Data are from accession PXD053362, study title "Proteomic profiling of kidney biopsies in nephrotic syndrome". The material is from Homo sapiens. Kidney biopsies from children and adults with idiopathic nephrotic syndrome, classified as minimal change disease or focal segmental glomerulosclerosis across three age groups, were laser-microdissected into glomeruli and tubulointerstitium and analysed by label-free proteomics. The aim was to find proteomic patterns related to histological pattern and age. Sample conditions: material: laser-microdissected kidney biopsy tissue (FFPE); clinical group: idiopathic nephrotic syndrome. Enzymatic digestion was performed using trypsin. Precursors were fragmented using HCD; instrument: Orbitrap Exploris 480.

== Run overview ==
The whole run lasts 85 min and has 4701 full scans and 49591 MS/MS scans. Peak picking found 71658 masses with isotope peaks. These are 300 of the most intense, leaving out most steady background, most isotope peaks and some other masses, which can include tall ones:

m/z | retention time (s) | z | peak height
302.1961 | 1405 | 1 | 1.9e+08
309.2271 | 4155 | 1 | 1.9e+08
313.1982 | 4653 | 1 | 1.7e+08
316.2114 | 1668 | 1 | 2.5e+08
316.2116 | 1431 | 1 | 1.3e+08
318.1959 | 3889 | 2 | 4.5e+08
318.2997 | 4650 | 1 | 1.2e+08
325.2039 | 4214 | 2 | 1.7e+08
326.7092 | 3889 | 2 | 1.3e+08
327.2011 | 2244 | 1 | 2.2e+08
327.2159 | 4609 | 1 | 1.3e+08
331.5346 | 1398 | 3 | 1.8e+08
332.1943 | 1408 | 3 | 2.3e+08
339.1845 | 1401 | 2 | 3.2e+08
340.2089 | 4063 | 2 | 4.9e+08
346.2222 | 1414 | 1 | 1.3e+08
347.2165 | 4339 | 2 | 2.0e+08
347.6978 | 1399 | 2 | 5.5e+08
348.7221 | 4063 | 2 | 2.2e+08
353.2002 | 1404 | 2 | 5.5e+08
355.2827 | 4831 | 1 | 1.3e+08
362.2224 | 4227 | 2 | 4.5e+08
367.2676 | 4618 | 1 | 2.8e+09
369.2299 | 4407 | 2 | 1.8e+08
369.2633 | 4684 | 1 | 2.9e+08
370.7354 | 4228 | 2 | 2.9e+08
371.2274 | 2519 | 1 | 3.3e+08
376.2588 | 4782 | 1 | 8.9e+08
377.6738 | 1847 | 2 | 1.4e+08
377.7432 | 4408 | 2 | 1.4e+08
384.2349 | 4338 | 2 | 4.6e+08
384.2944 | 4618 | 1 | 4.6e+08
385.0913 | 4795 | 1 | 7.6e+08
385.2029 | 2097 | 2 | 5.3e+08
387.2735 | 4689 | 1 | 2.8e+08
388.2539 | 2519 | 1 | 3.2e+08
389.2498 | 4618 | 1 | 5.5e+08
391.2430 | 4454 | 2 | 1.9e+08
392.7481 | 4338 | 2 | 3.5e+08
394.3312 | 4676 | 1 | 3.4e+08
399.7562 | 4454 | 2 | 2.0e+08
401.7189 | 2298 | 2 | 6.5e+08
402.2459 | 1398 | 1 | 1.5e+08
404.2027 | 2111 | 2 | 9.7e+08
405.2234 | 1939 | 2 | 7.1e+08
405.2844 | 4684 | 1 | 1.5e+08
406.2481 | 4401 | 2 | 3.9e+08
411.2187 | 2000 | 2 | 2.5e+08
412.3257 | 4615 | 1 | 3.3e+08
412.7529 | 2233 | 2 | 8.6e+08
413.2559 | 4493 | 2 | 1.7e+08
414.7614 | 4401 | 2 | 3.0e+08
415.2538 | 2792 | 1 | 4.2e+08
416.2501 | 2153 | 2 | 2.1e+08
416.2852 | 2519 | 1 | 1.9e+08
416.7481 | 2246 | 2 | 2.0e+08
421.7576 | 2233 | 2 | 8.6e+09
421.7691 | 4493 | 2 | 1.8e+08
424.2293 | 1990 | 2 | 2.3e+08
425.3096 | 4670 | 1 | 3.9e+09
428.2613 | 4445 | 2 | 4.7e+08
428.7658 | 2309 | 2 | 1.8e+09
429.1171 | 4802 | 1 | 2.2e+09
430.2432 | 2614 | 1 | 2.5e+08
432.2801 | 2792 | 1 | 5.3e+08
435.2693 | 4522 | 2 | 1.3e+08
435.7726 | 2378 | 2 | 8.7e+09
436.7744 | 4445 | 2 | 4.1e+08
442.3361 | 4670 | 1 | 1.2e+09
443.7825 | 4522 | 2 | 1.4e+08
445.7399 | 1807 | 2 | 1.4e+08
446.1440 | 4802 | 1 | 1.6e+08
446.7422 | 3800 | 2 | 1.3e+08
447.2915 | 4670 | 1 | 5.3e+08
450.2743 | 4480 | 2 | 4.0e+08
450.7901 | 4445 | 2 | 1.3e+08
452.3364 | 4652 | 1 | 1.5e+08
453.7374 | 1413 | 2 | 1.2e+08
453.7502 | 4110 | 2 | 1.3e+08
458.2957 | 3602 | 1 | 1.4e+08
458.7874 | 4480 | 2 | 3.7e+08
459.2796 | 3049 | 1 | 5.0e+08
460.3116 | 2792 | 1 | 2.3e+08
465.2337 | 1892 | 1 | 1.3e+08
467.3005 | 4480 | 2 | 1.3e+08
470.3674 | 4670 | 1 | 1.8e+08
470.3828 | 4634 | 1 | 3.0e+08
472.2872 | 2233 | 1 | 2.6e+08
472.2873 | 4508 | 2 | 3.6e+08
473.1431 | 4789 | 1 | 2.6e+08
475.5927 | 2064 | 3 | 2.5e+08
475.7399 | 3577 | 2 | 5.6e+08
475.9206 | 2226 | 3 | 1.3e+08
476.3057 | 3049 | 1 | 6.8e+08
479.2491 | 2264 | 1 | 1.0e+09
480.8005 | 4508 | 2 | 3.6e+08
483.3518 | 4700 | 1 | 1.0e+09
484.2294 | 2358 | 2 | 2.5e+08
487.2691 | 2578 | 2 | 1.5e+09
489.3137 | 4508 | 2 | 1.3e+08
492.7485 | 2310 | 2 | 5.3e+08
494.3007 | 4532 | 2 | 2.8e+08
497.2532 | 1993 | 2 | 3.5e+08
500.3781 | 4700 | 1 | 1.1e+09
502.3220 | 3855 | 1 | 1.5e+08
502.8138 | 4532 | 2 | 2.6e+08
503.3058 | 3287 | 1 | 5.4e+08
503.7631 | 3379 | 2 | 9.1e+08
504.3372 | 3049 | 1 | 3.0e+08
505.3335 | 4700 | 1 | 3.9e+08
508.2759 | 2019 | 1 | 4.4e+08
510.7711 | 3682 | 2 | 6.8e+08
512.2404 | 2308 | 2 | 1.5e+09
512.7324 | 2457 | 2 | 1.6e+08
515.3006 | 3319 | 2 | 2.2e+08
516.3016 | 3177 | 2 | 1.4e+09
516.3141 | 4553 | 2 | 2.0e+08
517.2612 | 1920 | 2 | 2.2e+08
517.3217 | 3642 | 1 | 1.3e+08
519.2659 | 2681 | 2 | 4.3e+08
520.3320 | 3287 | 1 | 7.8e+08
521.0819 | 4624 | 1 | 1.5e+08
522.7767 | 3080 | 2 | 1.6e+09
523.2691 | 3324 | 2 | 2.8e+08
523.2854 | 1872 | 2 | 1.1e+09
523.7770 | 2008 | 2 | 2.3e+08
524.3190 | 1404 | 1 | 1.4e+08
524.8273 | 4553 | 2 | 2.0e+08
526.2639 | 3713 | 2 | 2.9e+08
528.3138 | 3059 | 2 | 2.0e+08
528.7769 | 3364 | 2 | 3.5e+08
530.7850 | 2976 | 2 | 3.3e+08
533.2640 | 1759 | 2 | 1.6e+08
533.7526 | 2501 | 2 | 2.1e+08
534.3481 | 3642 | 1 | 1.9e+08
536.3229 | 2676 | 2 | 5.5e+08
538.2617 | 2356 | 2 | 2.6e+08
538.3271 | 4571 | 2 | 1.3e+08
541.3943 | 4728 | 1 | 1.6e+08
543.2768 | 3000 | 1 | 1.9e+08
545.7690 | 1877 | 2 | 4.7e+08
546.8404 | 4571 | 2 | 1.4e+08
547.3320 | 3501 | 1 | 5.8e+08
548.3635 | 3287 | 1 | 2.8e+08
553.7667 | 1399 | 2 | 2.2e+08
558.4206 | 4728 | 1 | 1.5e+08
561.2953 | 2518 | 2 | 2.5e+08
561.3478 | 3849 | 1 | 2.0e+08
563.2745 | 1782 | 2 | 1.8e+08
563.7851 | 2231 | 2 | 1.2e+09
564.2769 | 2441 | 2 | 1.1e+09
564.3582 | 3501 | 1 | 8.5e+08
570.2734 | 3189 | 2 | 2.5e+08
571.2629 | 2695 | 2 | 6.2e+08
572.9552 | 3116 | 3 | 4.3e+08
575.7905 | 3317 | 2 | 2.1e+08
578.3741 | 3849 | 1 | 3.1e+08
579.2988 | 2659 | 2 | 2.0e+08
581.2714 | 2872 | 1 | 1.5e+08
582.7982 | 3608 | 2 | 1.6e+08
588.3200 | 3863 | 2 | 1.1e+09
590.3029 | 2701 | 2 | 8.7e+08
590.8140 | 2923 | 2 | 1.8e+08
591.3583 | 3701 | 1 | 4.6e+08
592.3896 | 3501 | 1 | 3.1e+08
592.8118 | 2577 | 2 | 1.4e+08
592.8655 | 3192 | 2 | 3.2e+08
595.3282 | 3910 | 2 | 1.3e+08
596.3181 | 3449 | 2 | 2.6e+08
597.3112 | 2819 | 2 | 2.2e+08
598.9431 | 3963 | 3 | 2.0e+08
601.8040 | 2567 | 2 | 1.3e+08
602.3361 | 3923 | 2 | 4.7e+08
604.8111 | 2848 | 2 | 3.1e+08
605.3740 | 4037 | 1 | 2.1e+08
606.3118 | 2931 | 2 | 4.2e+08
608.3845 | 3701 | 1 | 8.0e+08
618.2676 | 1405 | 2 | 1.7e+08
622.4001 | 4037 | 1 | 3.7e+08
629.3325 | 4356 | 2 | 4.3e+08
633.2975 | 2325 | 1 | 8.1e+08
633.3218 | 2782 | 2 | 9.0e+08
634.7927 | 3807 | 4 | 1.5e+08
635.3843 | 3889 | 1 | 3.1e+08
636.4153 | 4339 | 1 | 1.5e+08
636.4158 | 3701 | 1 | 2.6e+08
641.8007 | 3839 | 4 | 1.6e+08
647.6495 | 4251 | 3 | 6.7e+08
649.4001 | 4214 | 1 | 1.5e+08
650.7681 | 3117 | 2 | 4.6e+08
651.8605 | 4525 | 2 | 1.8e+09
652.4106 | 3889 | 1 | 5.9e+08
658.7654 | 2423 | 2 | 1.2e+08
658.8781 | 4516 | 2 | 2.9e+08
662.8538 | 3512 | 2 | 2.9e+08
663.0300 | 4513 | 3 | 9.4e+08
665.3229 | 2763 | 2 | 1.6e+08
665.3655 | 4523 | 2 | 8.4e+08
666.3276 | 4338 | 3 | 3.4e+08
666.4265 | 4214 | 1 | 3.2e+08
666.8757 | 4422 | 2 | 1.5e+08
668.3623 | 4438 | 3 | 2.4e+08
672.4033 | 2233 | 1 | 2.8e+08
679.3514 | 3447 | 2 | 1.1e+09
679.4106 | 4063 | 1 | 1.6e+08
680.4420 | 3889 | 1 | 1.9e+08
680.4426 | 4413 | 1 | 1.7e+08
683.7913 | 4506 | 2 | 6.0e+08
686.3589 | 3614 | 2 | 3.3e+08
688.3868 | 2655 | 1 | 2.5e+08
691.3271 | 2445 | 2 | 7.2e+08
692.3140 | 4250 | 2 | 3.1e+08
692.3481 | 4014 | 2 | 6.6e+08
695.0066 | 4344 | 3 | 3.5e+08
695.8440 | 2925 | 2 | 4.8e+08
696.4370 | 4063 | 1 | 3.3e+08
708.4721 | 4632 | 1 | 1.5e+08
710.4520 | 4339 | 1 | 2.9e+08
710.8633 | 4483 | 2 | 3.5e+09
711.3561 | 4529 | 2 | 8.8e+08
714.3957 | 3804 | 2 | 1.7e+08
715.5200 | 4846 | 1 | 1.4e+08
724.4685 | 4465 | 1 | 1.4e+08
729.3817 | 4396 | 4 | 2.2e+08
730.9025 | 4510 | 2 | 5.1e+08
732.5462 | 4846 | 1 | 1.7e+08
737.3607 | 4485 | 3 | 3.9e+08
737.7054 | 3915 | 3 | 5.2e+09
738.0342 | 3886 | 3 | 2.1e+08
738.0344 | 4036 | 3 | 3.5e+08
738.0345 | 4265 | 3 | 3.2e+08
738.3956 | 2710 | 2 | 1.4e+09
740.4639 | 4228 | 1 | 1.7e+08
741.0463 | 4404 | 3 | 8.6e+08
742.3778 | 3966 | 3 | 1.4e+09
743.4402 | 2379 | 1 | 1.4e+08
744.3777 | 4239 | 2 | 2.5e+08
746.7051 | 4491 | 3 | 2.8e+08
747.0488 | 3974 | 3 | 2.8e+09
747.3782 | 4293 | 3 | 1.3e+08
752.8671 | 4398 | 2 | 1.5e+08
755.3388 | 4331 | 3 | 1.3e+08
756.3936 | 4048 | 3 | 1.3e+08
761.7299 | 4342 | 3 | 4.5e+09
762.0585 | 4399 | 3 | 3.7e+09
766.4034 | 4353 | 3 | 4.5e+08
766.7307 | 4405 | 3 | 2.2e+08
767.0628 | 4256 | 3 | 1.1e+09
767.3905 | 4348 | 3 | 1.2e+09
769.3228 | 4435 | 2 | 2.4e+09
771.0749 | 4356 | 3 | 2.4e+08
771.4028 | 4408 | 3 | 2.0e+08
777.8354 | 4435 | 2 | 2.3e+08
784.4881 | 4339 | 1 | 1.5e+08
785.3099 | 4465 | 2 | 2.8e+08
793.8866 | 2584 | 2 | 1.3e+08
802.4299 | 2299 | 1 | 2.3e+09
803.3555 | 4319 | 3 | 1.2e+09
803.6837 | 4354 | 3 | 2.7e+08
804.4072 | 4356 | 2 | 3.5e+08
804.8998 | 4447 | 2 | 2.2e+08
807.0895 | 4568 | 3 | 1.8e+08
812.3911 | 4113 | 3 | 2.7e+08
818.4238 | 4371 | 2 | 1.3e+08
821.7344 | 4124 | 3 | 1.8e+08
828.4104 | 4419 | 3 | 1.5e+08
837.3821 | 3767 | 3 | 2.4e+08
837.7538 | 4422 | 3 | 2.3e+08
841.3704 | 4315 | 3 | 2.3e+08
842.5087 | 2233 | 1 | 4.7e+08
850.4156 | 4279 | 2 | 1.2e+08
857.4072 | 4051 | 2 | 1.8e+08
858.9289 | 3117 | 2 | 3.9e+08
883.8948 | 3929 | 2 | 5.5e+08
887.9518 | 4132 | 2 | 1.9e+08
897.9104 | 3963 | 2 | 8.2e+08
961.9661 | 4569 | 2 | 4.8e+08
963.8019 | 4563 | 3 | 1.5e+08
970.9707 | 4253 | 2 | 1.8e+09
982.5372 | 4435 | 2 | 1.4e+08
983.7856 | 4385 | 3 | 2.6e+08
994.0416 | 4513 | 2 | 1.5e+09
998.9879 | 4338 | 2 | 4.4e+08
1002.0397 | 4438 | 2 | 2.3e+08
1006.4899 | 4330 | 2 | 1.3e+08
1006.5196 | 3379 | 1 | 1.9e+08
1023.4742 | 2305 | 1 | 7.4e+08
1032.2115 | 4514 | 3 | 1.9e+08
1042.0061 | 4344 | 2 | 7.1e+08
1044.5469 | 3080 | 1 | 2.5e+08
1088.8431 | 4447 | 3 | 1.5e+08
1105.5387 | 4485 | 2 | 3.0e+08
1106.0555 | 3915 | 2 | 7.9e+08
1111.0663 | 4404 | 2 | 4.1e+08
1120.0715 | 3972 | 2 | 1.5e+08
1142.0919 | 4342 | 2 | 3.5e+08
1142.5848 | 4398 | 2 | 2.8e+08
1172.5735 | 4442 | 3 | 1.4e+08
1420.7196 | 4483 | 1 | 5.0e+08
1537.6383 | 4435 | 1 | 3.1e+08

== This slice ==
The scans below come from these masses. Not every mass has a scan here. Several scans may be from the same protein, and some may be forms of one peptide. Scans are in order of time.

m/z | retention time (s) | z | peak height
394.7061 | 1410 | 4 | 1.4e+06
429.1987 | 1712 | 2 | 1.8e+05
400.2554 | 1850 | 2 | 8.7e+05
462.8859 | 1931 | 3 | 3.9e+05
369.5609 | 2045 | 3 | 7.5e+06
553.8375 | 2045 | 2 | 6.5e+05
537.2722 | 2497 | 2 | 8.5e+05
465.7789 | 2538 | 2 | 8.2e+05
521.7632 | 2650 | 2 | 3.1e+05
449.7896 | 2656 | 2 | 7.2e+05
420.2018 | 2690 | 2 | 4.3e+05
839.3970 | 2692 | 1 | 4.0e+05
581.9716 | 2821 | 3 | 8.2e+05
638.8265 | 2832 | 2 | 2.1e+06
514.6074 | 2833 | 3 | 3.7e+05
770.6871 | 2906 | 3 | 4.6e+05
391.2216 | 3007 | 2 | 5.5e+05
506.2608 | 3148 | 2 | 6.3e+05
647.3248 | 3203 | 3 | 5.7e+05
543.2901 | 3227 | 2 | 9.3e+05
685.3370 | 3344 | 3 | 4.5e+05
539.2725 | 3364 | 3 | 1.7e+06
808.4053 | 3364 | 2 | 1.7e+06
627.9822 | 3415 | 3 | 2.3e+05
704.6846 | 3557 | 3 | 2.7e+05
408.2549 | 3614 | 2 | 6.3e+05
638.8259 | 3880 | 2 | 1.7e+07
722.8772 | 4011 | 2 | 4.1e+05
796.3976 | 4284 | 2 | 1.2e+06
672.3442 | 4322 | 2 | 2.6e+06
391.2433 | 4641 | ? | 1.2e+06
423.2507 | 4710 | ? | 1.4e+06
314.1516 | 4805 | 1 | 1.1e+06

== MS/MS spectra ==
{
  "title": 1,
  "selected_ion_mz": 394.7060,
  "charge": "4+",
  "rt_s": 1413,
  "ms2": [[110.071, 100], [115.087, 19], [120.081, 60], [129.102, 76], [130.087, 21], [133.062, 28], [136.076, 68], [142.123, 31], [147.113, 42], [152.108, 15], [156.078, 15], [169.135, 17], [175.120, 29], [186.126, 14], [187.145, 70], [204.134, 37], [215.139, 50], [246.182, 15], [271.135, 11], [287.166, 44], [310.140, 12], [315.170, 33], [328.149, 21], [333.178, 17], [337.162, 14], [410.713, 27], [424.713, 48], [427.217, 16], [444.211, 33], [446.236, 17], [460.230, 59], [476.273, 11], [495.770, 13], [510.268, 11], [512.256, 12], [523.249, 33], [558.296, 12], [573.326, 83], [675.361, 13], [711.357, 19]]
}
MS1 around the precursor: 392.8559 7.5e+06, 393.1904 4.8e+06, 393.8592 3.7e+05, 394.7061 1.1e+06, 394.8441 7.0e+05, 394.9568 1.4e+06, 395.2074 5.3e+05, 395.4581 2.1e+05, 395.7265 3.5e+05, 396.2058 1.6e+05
Match: AQHVFQHAVPQEGK
How sure: 99%
Could also be: none found
Peaks accounted for:
imm H	110.071
imm F	120.081
y1-H2O	129.102
y1-NH3	130.087
y1	147.113
y2-H2O	186.126
y2	204.134
y5-NH3²⁺	271.135
y3-H2O	315.170
y3	333.178
b3	337.162
b7²⁺	424.713
y4-NH3	444.211
b8²⁺	460.230
y5	558.296
b6	711.357

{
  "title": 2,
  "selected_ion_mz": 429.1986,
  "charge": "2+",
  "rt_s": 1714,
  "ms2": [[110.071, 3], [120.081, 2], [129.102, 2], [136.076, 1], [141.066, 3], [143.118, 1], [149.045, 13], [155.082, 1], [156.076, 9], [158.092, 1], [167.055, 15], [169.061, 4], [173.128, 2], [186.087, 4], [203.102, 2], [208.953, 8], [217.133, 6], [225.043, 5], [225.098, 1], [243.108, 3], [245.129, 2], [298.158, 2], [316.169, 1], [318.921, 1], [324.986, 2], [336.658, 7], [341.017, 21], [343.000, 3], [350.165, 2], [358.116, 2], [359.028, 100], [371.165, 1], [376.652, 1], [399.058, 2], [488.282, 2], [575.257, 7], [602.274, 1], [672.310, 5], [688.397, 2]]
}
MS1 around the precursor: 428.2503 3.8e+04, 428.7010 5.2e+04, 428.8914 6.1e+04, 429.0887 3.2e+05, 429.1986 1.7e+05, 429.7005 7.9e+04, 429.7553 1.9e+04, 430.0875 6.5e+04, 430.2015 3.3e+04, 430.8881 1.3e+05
Match: ANPFGGASH
How sure: 99%
Could also be: none found
Peaks accounted for:
imm H	110.071
imm F	120.081
y1	156.076
a2	158.092
b2-NH3	169.061
b2	186.087
y2-H2O	225.098
y2	243.108
y7²⁺	336.658
y4	371.165
y6	575.257
y7	672.310

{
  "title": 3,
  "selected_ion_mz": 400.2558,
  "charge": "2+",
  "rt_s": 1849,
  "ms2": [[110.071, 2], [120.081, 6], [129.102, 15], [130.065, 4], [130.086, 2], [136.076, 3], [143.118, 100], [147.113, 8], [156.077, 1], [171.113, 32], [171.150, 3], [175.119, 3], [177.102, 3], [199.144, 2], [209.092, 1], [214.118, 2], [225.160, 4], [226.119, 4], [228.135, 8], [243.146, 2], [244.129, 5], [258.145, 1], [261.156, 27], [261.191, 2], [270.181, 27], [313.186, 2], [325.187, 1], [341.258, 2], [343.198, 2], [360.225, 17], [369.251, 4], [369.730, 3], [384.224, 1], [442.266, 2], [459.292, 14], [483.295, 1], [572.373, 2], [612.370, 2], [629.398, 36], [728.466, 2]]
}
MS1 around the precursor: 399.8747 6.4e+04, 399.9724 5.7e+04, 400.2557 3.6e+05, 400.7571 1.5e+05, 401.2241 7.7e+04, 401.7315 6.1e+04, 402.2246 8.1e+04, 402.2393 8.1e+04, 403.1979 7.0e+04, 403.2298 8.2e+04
Match: AVGIVVNK
How sure: 99%
Could also be: none found
Peaks accounted for:
y1-H2O	129.102
y1-NH3	130.086
a2	143.118
y1	147.113
b2	171.113
internal VV-CO	171.150
internal VV	199.144
internal VN	214.118
b3	228.135
y2-H2O	243.146
y2-NH3	244.129
y2	261.156
internal VGI	270.181
internal VVN	313.186
y3-NH3	343.198
y3	360.225
internal VGIV	369.251
y4-NH3	442.266
y4	459.292
y5	572.373
y6-NH3	612.370
y6	629.398
y7	728.466

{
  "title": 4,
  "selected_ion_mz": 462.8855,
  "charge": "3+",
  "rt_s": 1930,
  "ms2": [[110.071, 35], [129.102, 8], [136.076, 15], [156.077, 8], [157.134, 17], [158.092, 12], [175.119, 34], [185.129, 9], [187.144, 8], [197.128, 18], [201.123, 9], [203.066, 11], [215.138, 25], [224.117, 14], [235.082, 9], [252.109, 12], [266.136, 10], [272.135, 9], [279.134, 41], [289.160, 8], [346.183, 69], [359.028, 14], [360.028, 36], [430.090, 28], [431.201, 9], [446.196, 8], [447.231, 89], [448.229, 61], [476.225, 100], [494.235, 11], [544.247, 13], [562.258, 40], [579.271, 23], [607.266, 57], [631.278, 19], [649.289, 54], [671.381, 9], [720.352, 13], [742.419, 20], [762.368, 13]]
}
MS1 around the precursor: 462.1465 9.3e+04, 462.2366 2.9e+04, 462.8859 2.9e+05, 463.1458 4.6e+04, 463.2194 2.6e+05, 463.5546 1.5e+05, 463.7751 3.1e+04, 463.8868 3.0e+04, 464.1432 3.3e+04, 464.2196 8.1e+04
Match: ELNHMLSDTGNR
How sure: 99%
Could also be: none found
Peaks accounted for:
imm H	110.071
y1-NH3	158.092
y1	175.119
internal LS	201.123
internal SD	203.066
a2	215.138
y4²⁺	224.117
internal NH	252.109
y2-NH3	272.135
y2	289.160
y3	346.183
y4	447.231
b4-H2O	476.225
b4	494.235
y5-H2O	544.247
y5	562.258
b5-H2O	607.266
y6-H2O	631.278
y6	649.289
b6-H2O	720.352
y7	762.368

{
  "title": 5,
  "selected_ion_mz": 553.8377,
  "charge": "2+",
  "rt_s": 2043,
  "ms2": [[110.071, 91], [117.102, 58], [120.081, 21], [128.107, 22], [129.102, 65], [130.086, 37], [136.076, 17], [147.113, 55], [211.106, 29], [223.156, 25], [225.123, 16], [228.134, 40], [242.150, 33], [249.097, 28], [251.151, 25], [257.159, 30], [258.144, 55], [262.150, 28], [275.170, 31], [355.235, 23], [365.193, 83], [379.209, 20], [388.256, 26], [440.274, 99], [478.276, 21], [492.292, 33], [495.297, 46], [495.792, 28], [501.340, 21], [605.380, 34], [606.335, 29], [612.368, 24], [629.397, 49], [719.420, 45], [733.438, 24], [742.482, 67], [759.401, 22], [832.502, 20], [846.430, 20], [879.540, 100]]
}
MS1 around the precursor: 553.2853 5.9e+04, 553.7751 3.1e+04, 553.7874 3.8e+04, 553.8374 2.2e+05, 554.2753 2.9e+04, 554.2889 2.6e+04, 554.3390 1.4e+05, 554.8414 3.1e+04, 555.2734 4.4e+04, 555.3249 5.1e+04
Match: VQHIQLLQK
How sure: 99%
Could also be: none found
Peaks accounted for:
imm H	110.071
y1-H2O	129.102
y1-NH3	130.086
y1	147.113
b2-NH3	211.106
internal HI-CO	223.156
b2	228.134
internal IQ	242.150
internal HI	251.151
y2-H2O	257.159
y2-NH3	258.144
y2	275.170
internal IQL	355.235
b3	365.193
internal QHI	379.209
y3	388.256
y7²⁺	440.274
b4	478.276
internal HIQL	492.292
y8-NH3²⁺	495.792
y4	501.340
b5	606.335
y5-NH3	612.368
y5	629.397
b6	719.420
y6	742.482
b7	832.502
y7	879.540

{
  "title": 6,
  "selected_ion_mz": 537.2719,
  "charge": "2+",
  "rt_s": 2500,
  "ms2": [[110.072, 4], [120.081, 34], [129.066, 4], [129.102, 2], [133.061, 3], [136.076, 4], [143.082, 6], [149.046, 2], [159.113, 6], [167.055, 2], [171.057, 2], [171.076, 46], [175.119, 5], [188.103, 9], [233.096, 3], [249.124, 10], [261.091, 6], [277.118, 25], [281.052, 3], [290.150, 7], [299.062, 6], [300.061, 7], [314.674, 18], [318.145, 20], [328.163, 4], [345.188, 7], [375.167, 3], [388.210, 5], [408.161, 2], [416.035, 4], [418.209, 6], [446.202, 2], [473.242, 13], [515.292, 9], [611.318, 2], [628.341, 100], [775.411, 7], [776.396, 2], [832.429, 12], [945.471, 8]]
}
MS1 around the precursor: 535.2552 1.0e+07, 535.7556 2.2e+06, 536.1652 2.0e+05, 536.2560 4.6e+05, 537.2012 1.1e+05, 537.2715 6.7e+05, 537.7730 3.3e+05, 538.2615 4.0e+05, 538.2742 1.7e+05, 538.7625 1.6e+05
Match: GAP(ox)GFP(ox)GLP(ox)GR
How sure: 75%
Could also be: none found
Peaks accounted for:
imm F	120.081
b2	129.066
internal P(ox)G-CO	143.082
internal P(ox)G	171.076
y1	175.119
y6²⁺	314.674
internal P(ox)GF	318.145
y3-NH3	328.163
y3	345.188
internal GFP(ox)G	375.167
y7²⁺	388.210
a5	418.209
b5	446.202
y9²⁺	473.242
y5	515.292
y6-NH3	611.318
y6	628.341
y7	775.411
y8	832.429
y9	945.471

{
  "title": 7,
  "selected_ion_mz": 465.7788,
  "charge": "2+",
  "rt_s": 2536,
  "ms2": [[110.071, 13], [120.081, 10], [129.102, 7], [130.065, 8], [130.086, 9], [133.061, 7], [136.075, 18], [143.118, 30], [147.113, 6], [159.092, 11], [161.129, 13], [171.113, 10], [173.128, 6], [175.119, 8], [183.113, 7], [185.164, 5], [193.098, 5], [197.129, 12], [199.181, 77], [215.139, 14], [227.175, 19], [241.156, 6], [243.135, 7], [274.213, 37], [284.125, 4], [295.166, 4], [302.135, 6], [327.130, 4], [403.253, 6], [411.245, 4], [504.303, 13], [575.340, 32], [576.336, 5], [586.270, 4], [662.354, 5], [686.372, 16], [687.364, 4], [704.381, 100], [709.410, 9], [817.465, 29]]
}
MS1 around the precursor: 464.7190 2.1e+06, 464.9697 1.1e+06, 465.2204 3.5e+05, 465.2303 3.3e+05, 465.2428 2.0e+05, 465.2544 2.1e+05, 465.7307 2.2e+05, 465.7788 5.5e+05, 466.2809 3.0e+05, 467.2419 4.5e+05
Match: LLEATELK(me)
How sure: 45%
Could also be: LLEATE(me)LK 30%
Fragments explained for the first candidate:
y1-H2O	143.118
y1	161.129
a2	199.181
internal LE-CO	215.139
b2	227.175
internal LE	243.135
y2	274.213
internal EAT-H2O	284.125
internal EAT	302.135
y3	403.253
y4	504.303
y5	575.340
y6-H2O	686.372
y6	704.381
y7	817.465

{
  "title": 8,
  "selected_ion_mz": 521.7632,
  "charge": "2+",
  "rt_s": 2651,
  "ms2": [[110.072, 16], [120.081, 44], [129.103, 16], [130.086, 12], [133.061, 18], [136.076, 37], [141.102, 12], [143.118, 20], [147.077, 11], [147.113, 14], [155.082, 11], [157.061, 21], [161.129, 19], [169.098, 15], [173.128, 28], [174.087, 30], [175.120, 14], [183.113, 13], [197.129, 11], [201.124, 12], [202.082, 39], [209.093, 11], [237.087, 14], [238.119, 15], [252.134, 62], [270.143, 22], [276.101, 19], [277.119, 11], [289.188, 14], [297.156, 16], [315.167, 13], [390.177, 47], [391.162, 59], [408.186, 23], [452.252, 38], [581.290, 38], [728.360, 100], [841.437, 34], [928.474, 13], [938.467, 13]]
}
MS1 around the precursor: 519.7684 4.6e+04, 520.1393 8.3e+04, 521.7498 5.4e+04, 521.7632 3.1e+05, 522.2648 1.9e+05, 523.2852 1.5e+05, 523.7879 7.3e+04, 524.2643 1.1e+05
Match: unknown

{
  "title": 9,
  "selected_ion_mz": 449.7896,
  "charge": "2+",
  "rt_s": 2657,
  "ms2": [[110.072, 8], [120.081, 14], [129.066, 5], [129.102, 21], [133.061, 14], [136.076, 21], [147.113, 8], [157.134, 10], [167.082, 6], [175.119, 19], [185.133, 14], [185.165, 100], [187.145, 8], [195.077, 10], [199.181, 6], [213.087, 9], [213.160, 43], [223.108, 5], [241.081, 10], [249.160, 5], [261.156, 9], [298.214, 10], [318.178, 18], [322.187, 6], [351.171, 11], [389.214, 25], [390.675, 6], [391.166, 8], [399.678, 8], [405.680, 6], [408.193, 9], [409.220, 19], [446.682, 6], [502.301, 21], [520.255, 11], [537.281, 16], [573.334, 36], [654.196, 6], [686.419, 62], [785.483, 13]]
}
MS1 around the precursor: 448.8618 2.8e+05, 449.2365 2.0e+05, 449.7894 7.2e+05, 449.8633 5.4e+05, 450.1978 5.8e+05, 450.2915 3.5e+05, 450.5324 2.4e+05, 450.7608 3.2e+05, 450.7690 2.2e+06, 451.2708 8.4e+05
Match: IVIALAGNK
How sure: 99%
Could also be: none found
Peaks accounted for:
internal AG	129.066
y1-H2O	129.102
y1	147.113
a2	185.165
b2	213.160
y2	261.156
internal IAL	298.214
y3	318.178
y4	389.214
y5	502.301
y6	573.334
y7	686.419
y8	785.483

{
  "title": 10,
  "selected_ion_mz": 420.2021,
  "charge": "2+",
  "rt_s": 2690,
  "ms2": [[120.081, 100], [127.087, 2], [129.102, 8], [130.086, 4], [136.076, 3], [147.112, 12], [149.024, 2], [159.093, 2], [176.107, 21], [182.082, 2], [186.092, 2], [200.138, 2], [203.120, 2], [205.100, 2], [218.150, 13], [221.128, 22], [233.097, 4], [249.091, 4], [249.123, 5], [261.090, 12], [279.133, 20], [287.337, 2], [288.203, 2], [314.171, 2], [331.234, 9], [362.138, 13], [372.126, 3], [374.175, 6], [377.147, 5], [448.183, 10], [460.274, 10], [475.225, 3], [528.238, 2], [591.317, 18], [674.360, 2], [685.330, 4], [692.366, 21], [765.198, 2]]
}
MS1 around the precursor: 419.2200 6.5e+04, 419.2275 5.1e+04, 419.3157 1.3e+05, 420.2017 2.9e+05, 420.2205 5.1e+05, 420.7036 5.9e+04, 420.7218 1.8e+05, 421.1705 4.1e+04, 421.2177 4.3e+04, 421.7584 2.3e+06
Match: TM(ox)QALPY
How sure: 98%
Could also be: none found
Peaks accounted for:
imm Y	136.076
y1	182.082
b2	249.091
y2	279.133
b3	377.147
b4	448.183
y5	591.317

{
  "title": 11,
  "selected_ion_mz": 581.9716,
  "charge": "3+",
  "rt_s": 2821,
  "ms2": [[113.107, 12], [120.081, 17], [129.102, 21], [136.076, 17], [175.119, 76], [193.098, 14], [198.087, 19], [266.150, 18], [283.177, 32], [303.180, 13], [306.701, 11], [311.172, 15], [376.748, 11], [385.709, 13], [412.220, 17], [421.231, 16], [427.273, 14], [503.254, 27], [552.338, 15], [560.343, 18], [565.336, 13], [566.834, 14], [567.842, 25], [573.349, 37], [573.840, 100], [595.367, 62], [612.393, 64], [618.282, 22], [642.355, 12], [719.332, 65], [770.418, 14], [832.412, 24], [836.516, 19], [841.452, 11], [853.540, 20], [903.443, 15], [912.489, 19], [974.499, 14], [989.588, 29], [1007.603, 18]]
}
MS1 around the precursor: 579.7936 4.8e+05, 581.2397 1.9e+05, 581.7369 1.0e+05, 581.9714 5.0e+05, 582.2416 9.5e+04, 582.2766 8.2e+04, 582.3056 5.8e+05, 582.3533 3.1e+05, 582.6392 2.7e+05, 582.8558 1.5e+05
Match: KQNASLQAAITDAEQR
How sure: 99%
Could also be: none found
Peaks accounted for:
b2-H2O²⁺	120.081
y1	175.119
y2	303.180
b7²⁺	385.709
b8-H2O²⁺	412.220
b8²⁺	421.231
y4	503.254
y5	618.282
b6	642.355
y6	719.332
b7	770.418
y7	832.412
b8	841.452
y8	903.443
b9	912.489
y9	974.499

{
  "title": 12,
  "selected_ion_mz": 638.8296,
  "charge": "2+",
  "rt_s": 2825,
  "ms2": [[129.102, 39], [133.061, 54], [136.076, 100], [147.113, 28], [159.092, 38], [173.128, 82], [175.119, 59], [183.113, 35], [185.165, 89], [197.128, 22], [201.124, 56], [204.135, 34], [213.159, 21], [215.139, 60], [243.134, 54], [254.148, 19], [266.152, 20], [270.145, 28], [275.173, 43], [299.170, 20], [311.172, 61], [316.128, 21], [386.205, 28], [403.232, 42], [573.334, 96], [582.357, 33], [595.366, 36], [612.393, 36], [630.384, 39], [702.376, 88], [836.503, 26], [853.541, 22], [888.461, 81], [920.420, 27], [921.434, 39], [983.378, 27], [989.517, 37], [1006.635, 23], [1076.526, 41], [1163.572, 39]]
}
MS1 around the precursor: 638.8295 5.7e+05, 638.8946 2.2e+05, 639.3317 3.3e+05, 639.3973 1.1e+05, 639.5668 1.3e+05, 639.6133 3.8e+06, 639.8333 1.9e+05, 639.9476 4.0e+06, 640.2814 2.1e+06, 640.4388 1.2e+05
Match: LSSTWEGIQAGK
How sure: 99%
Could also be: none found
Peaks accounted for:
y1-H2O	129.102
y1	147.113
imm W	159.092
a2	173.128
b2-H2O	183.113
b2	201.124
y2	204.135
b3-H2O	270.145
y3	275.173
internal GIQ	299.170
internal WE	316.128
y4-NH3	386.205
y4	403.232
y6	573.334
y7	702.376
y8	888.461
y9	989.517
y10	1076.526
y11	1163.572

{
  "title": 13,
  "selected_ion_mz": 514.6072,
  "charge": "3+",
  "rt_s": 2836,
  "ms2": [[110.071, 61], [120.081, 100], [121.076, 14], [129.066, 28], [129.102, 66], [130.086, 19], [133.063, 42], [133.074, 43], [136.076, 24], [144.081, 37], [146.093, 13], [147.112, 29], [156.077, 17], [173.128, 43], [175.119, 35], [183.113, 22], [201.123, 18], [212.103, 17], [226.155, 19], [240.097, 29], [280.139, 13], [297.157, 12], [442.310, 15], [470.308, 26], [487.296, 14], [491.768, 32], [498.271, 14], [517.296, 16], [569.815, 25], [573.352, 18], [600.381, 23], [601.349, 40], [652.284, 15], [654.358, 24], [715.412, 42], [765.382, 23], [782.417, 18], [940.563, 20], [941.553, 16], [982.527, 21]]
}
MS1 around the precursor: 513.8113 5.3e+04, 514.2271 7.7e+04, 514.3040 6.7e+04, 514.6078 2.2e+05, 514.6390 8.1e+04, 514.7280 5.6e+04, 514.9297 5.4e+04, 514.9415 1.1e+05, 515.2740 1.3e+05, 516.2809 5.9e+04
Match: QQFGVSLQHLQEK
How sure: 99%
Could also be: none found
Peaks accounted for:
imm H	110.071
imm F	120.081
y1-H2O	129.102
y1-NH3	130.086
y1	147.112
b2-NH3	240.097
y8²⁺	491.768
y4	517.296
y5	654.358
y6-NH3	765.382
y6	782.417
y8	982.527

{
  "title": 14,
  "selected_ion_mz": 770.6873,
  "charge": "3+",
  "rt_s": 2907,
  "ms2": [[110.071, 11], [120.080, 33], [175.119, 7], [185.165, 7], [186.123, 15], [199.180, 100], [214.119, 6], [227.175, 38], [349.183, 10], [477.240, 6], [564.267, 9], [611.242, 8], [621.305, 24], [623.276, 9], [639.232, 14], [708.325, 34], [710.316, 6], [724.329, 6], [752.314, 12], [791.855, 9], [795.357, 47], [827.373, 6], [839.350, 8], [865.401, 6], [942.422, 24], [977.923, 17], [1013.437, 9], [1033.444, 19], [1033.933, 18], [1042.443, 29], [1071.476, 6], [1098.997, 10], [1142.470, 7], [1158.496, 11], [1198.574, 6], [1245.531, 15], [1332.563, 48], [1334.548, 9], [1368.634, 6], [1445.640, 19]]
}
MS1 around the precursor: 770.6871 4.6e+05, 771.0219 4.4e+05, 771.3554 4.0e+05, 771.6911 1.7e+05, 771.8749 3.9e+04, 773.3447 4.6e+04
Match: LLEGEDAHLSSSQ(deam)FSSGSQSSR
How sure: 99%
Could also be: none found
Peaks accounted for:
imm H	110.071
imm F	120.080
y1	175.119
a2	199.180
b2	227.175
y3	349.183
y4	477.240
y5	564.267
y6	621.305
y12²⁺	623.276
y7	708.325
y15²⁺	791.855
y8	795.357
y16²⁺	827.373
b8	865.401
y9	942.422
y19²⁺	977.923
y20-H2O²⁺	1033.444
y20-NH3²⁺	1033.933
y20²⁺	1042.443
y10	1071.476
y21²⁺	1098.997
y11	1158.496
y12	1245.531
y13	1332.563
b13	1368.634
y14	1445.640

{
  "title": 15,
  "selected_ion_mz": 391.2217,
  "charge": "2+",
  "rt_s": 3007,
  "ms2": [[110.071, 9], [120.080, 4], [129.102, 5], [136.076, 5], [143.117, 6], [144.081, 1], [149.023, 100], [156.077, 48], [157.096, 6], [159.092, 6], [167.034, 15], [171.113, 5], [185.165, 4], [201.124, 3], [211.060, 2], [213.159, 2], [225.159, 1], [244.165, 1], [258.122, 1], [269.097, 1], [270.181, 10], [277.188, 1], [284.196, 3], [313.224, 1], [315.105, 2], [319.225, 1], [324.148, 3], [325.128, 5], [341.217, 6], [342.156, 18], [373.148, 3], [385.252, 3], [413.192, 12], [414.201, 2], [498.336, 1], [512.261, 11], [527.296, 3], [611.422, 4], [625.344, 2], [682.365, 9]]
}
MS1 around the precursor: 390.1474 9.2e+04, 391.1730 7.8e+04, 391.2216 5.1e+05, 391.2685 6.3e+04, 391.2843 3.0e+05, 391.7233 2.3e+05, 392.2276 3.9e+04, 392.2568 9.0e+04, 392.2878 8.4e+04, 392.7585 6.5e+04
Match: VGIVAWH
How sure: 99%
Could also be: none found
Peaks accounted for:
imm H	110.071
a2	129.102
internal GI-CO	143.117
y1	156.077
b2	157.096
imm W	159.092
internal GI	171.113
internal IV-CO	185.165
internal IV	213.159
internal AW	258.122
b3	270.181
internal IVA	284.196
y2-H2O	324.148
internal GIVA	341.217
y2	342.156
y3	413.192
y4	512.261
y5	625.344
y6	682.365

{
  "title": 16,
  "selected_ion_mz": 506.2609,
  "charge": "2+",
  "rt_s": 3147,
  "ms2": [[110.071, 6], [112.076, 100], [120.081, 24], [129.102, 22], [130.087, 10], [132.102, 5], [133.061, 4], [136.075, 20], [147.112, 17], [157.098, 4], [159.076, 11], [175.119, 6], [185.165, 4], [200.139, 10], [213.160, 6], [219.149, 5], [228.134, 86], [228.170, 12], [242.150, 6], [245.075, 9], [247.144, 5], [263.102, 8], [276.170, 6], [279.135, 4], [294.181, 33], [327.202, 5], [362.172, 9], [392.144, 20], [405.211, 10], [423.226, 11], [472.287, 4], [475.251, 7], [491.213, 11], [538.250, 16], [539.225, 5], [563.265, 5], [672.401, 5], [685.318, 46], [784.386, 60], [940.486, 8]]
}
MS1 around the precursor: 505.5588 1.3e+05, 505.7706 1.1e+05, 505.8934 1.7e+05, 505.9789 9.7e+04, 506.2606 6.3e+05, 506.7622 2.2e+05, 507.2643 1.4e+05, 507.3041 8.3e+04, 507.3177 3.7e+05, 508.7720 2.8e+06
Match: LNVFDFEK
How sure: 80%
Could also be: LNVFDEFK 20%
Fragments explained for the first candidate:
imm F	120.081
y1-H2O	129.102
y1-NH3	130.087
y1	147.112
a2	200.139
internal VF-CO	219.149
b2	228.134
internal VF	247.144
internal FD	263.102
b3	327.202
internal VFD	362.172
internal DFE	392.144
y3-H2O	405.211
y3	423.226
y4	538.250
y5	685.318
y6	784.386

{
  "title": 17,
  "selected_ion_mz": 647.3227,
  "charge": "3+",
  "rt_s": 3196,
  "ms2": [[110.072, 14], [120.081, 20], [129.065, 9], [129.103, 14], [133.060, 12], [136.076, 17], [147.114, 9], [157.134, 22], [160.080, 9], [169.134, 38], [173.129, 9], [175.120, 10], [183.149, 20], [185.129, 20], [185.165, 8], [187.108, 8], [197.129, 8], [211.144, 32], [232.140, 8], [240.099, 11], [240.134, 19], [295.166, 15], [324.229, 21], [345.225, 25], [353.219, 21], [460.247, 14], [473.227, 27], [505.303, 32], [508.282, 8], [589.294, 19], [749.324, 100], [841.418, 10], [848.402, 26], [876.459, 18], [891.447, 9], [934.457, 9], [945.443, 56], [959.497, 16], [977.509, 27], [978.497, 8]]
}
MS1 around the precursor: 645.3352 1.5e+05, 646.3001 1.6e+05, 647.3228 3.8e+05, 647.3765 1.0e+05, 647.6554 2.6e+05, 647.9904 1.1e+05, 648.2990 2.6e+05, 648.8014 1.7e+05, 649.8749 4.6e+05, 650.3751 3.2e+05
Match: ALVSHLDGTTPVC(cam)EDIGR
How sure: 99%
Could also be: none found
Peaks accounted for:
imm H	110.072
a2	157.134
internal PV-CO	169.134
y1	175.120
b2	185.129
internal VS	187.108
internal PV	197.129
y2	232.140
y3	345.225
b4-H2O	353.219
y4	460.247
y8²⁺	473.227
b5	508.282
y5	589.294
y6	749.324
y7	848.402
b9-H2O	876.459
y8	945.443
b10-H2O	977.509

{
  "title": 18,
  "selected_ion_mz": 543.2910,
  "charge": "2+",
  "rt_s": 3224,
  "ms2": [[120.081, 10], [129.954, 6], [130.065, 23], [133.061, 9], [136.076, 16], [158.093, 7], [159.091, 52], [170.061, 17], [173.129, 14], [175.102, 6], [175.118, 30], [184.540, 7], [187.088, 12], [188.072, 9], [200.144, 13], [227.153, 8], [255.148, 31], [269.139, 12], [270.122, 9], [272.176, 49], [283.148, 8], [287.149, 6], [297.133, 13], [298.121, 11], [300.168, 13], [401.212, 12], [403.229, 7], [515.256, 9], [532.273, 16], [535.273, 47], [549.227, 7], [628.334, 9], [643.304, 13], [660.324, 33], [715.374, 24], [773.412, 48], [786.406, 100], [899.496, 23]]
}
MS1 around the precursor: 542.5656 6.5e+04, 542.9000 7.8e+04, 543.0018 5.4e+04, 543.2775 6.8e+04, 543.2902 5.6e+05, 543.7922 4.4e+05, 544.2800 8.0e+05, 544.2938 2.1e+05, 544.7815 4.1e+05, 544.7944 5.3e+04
Match: WLASLNPER
How sure: 99%
Could also be: none found
Peaks accounted for:
y1-NH3	158.093
imm W	159.091
y1	175.118
a2	272.176
b2	300.168
y3	401.212
y4	515.256
y5	628.334
y6	715.374
y7	786.406
y8	899.496

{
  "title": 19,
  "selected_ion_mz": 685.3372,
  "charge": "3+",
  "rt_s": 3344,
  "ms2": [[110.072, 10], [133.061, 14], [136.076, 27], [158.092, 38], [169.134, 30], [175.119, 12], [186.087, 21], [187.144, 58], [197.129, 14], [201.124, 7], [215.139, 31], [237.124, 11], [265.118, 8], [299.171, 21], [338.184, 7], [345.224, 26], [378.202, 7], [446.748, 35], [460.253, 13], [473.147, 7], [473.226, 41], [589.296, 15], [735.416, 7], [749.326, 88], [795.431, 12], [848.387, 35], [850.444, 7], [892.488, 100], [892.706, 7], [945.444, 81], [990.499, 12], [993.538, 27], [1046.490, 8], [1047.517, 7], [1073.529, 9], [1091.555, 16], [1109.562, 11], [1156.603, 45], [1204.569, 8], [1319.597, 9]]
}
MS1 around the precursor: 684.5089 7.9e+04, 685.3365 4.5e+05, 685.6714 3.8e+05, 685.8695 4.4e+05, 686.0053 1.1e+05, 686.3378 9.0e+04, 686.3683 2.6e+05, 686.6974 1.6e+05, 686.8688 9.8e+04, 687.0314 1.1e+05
Compared with scan 17, the neutral mass is about 114.04 Da heavier. The peaks in common include that scan's y1, y3, y4, y5, y6, y7, y8 and y8²⁺. Moved by the same mass: scan 17's b2 to 299.171 (b3 here).
Match: NALVSHLDGTTPVC(cam)EDIGR
How sure: 99%
Could also be: none found
Peaks accounted for:
imm H	110.072
a2	158.092
internal PV-CO	169.134
y1	175.119
b2	186.087
internal PV	197.129
b3	299.171
y3	345.224
y4	460.253
y8²⁺	473.226
y5	589.296
b7	735.416
y6	749.326
y7	848.387
b8	850.444
y8	945.444
b10-H2O	990.499
y9	1046.490
b11-H2O	1091.555
b11	1109.562
y11	1204.569
y12	1319.597
Looks chimeric with: TIYTPGSTVLYR (2+, m/z 685.87): b2 215.139, y2 338.184, b3 378.202, y7 795.431, y8 892.488, y9 993.538, y10 1156.603

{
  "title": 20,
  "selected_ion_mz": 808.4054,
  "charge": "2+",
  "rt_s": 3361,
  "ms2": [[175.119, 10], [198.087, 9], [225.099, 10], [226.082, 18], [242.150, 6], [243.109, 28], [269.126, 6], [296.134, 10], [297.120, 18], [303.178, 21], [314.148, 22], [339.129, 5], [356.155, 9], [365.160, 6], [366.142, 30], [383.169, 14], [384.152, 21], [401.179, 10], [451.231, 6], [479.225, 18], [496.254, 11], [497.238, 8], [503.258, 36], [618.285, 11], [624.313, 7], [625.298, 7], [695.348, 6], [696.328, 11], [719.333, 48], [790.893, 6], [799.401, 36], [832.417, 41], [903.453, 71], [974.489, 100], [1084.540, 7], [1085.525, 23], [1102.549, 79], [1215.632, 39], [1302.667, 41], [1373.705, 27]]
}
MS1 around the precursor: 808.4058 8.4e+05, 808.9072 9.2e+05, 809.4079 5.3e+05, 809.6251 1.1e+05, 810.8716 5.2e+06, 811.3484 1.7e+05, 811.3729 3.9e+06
Against scan 11, this peptide measures about 128.10 Da lighter. Recurring here: scan 11's y1, y2, y4, y5, y6, y7, y8 and y9.
Match: QNASLQAAITDAEQR
How sure: 99%
Could also be: none found
Peaks accounted for:
y1	175.119
b2-H2O	225.099
b2-NH3	226.082
internal LQ	242.150
b2	243.109
b3-H2O	296.134
b3-NH3	297.120
y2	303.178
b3	314.148
b4-H2O	383.169
b4-NH3	384.152
b4	401.179
b5-H2O	496.254
b5-NH3	497.238
y4	503.258
y5	618.285
b6-H2O	624.313
b6-NH3	625.298
b7-H2O	695.348
b7-NH3	696.328
y6	719.333
precursor-H2O²⁺	799.401
y7	832.417
y8	903.453
y9	974.489
y10-H2O	1084.540
y10-NH3	1085.525
y10	1102.549
y11	1215.632
y12	1302.667
y13	1373.705

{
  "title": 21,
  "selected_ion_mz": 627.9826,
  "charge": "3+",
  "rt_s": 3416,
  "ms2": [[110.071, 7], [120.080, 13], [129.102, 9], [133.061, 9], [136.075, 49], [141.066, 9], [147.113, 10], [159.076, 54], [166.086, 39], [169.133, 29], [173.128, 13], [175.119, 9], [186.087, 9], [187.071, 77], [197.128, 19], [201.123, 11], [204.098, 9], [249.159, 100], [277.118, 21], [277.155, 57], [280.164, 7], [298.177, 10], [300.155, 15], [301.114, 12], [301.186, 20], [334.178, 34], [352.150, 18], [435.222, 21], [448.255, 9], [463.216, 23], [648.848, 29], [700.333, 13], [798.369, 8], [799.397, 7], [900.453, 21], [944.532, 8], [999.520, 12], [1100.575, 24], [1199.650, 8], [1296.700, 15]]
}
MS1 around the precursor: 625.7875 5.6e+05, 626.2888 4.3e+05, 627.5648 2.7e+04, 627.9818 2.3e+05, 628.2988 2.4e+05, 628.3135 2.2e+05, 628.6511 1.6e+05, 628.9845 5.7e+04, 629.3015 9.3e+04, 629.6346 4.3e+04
Match: DAQGDVPVTVTVHDFPGK
How sure: 99%
Could also be: none found
Peaks accounted for:
imm H	110.071
imm F	120.080
y1-H2O	129.102
y1	147.113
a2	159.076
b2	187.071
internal PVT-H2O	280.164
internal PVT	298.177
internal QGD	301.114
y3	301.186
y4	448.255
y12²⁺	648.848
y6	700.333
y7	799.397
y8	900.453
y9	999.520
y10	1100.575
y11	1199.650
y12	1296.700

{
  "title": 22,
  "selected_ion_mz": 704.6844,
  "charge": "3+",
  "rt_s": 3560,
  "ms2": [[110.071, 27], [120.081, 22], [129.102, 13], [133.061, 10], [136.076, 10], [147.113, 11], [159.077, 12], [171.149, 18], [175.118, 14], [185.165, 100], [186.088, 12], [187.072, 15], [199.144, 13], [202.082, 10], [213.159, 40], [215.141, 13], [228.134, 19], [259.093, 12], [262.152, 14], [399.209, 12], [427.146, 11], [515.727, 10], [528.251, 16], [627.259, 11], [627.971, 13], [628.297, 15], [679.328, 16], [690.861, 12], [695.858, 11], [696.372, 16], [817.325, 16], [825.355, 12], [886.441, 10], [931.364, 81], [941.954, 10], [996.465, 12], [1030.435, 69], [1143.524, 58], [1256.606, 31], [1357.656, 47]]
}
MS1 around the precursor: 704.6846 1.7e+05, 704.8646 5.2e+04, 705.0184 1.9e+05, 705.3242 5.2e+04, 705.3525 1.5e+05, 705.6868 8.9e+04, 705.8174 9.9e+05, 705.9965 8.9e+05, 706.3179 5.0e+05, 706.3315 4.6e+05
Match: IVQGEEVTLLVNC(cam)EEHSR
How sure: 99%
Could also be: none found
Peaks accounted for:
imm H	110.071
internal GE-CO	159.077
y1	175.118
a2	185.165
internal QG	186.088
internal GE	187.072
b2	213.159
internal TL	215.141
internal VQ	228.134
internal EE	259.093
y2	262.152
y3	399.209
y8²⁺	515.727
y4	528.251
y11²⁺	679.328
y6	817.325
y7	931.364
y8	1030.435
y9	1143.524
y10	1256.606
y11	1357.656

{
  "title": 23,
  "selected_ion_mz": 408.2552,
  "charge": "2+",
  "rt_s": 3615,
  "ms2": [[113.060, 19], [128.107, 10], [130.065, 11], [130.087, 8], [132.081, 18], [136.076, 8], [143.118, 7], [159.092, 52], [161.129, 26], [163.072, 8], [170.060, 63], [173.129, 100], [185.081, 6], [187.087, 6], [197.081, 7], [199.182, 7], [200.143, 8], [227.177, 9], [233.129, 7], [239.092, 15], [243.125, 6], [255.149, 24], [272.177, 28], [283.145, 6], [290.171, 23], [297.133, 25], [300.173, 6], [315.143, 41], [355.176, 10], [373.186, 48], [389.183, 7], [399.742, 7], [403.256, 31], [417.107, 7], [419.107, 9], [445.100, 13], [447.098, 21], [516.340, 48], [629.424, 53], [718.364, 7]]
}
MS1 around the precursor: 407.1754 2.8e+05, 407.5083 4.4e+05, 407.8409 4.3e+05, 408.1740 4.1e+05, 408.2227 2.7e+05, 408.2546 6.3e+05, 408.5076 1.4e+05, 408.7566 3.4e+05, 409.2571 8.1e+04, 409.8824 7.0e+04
Match: WLLLTGI
How sure: 95%
Could also be: none found
Peaks accounted for:
imm W	159.092
a2	272.177
y3	290.171
b2	300.173
precursor-NH3²⁺	399.742
y4	403.256
y5	516.340
y6	629.424

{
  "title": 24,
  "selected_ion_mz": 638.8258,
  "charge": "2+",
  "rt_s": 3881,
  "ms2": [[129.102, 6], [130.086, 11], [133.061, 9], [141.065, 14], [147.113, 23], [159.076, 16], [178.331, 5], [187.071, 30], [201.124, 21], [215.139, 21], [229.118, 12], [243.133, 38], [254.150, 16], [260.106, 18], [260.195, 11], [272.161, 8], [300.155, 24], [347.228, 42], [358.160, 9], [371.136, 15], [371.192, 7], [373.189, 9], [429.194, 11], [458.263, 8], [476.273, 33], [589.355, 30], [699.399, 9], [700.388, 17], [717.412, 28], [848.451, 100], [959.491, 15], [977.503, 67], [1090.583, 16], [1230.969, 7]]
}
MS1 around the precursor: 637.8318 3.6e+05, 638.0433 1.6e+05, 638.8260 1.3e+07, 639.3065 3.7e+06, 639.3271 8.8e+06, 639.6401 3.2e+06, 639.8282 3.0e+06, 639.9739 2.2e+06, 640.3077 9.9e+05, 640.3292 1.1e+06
Match: ADLEMQIESLK
How sure: 99%
Could also be: none found
Peaks accounted for:
y1-H2O	129.102
y1-NH3	130.086
y1	147.113
a2	159.076
b2	187.071
internal SL	201.124
internal LE-CO	215.139
internal DL	229.118
internal LE	243.133
internal MQ	260.106
y2	260.195
a3	272.161
b3	300.155
y3	347.228
internal DLE	358.160
internal QIE	371.192
internal MQI	373.189
b4	429.194
y4-H2O	458.263
y4	476.273
y5	589.355
y6-H2O	699.399
y6-NH3	700.388
y6	717.412
y7	848.451
y8-H2O	959.491
y8	977.503
y9	1090.583

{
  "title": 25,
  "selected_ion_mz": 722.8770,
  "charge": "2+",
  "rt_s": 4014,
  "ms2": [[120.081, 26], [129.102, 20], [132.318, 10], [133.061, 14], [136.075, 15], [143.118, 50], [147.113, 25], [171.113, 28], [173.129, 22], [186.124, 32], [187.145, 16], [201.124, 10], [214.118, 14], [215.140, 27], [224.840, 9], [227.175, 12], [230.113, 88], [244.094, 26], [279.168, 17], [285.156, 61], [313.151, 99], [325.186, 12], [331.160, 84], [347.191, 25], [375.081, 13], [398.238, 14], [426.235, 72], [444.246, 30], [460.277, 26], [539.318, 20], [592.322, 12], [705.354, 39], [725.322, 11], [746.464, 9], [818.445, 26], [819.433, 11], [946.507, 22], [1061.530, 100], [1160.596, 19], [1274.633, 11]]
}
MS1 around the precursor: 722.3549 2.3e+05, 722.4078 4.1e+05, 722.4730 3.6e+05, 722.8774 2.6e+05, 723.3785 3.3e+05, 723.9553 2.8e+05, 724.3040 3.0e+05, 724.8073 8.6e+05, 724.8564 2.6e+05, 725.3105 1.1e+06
Match: GLNVDQLNMLGE(me)K
How sure: 85%
Could also be: none found
Peaks accounted for:
y1-H2O	129.102
a2	143.118
y1	147.113
b2	171.113
b3	285.156
y3	347.191
y4	460.277
y6	705.354
y7	818.445
y8	946.507
y9	1061.530
y10	1160.596
y11	1274.633

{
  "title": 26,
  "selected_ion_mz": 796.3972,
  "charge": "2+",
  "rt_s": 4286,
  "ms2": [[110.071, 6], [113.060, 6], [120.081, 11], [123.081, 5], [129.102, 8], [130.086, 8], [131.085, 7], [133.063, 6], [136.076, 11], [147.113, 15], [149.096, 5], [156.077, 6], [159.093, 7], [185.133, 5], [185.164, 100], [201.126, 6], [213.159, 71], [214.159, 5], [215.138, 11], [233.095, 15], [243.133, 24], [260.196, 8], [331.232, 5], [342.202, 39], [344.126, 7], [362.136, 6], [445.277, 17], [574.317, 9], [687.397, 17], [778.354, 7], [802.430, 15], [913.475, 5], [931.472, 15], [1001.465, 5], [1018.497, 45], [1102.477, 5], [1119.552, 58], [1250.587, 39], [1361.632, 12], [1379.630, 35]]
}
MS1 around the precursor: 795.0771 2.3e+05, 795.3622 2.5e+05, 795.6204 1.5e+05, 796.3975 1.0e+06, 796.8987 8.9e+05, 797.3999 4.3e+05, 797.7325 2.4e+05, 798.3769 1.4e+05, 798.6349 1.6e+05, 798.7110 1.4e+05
Match: VLEMTSEDLENALK
How sure: 99%
Could also be: none found
Peaks accounted for:
y1-H2O	129.102
y1-NH3	130.086
y1	147.113
a2	185.164
b2	213.159
internal LE-CO	215.138
internal MT	233.095
internal LE	243.133
y2	260.196
y3	331.232
b3	342.202
internal EMT-H2O	344.126
internal EMT	362.136
y4	445.277
y5	574.317
y6	687.397
y7	802.430
y8	931.472
y9-NH3	1001.465
y9	1018.497
y10	1119.552
y11	1250.587
y12-H2O	1361.632
y12	1379.630

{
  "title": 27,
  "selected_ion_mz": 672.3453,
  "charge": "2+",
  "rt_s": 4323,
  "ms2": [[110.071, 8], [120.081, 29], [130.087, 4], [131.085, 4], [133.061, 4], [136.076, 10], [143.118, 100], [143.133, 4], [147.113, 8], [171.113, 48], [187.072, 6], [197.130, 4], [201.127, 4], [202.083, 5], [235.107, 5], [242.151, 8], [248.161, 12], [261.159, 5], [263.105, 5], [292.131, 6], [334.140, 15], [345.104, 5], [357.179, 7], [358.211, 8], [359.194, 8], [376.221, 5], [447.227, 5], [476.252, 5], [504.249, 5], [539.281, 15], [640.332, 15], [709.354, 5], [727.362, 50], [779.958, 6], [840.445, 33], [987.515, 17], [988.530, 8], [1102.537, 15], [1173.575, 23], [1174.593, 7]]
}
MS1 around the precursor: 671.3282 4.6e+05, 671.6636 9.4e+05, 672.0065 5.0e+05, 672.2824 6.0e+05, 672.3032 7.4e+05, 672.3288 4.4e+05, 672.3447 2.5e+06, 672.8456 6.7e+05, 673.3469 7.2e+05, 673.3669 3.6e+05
Match: GIADFLSTYQTK
How sure: 99%
Could also be: none found
Peaks accounted for:
imm F	120.081
y1-NH3	130.087
imm Y	136.076
a2	143.118
y1	147.113
b2	171.113
internal AD	187.072
internal DF-CO	235.107
b3	242.151
y2	248.161
internal FL	261.159
internal DF	263.105
internal YQ	292.131
internal ADF	334.140
b4	357.179
y3-H2O	358.211
y3-NH3	359.194
y3	376.221
internal IADF	447.227
a5	476.252
b5	504.249
y4	539.281
y5	640.332
y6-H2O	709.354
y6	727.362
y7	840.445
y8	987.515
y9	1102.537
y10	1173.575

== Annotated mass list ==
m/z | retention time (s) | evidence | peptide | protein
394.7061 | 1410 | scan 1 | AQHVFQHAVPQEGK | BLMH
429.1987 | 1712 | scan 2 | ANPFGGASH | RPS23
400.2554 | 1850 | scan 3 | AVGIVVNK | RPL21
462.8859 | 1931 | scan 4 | ELNHMLSDTGNR | S100A16
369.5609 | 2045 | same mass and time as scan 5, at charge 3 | VQHIQLLQK | FGA
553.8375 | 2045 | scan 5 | VQHIQLLQK | FGA
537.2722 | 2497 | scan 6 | GAP(ox)GFP(ox)GLP(ox)GR (uncertain) | COL4A3, if the peptide is right
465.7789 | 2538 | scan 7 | LLEATELK(me) (only a guess) | SPTAN1, if the peptide is right
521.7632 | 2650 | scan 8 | unassigned | -
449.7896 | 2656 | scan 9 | IVIALAGNK | RAB5C (or a close relative)
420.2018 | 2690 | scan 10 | TM(ox)QALPY | C3
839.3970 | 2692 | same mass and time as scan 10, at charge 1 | TM(ox)QALPY | C3
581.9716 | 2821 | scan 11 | KQNASLQAAITDAEQR | KRT78 (or a close relative), a contaminant
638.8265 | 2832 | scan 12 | LSSTWEGIQAGK | TALDO1
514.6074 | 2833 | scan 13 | QQFGVSLQHLQEK | ARHGAP1
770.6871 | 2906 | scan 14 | LLEGEDAHLSSSQ(deam)FSSGSQSSR | KRT14 (or a close relative), a contaminant
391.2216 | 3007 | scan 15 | VGIVAWH | CORO1A (or a close relative)
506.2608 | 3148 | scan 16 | LNVFDFEK (uncertain) | SPATA7, if the peptide is right
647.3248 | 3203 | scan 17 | ALVSHLDGTTPVC(cam)EDIGR | UQCRC1
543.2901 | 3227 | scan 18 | WLASLNPER | COL4A3
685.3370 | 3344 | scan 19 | NALVSHLDGTTPVC(cam)EDIGR | UQCRC1
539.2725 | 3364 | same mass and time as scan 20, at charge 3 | QNASLQAAITDAEQR | KRT78 (or a close relative), a contaminant
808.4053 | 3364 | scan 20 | QNASLQAAITDAEQR | KRT78 (or a close relative), a contaminant
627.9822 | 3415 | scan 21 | DAQGDVPVTVTVHDFPGK | C3
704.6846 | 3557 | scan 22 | IVQGEEVTLLVNC(cam)EEHSR | COL15A1
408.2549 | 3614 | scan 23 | WLLLTGI | CLTC
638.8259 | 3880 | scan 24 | ADLEMQIESLK | KRT14 (or a close relative), a contaminant
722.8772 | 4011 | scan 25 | GLNVDQLNMLGE(me)K | STAT1
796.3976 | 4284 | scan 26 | VLEMTSEDLENALK | UGT1A6 (or a close relative)
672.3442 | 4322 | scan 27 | GIADFLSTYQTK | FGG
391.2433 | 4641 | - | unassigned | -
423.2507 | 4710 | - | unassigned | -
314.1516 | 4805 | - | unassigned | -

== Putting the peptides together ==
- Scans 10 and 21: 2 peptides of Complement C3 (C3, P01024). These scans cover residues 48-65 and 440-446 of its 1663 residues.
- Scans 11 and 20: 2 peptides of Keratin, type II cytoskeletal 78 (KRT78, Q8N1N4), a common contaminant. These scans cover residues 348-363 of its 520 residues.
- Scans 14 and 24: 2 peptides of Keratin, type I cytoskeletal 14 (KRT14, P02533), a common contaminant. These scans cover residues 233-243 and 418-439 of its 472 residues.
- Scans 17 and 19: 2 peptides of Cytochrome b-c1 complex subunit 1, mitochondrial (UQCRC1, P31930). These scans cover residues 397-415 of its 480 residues.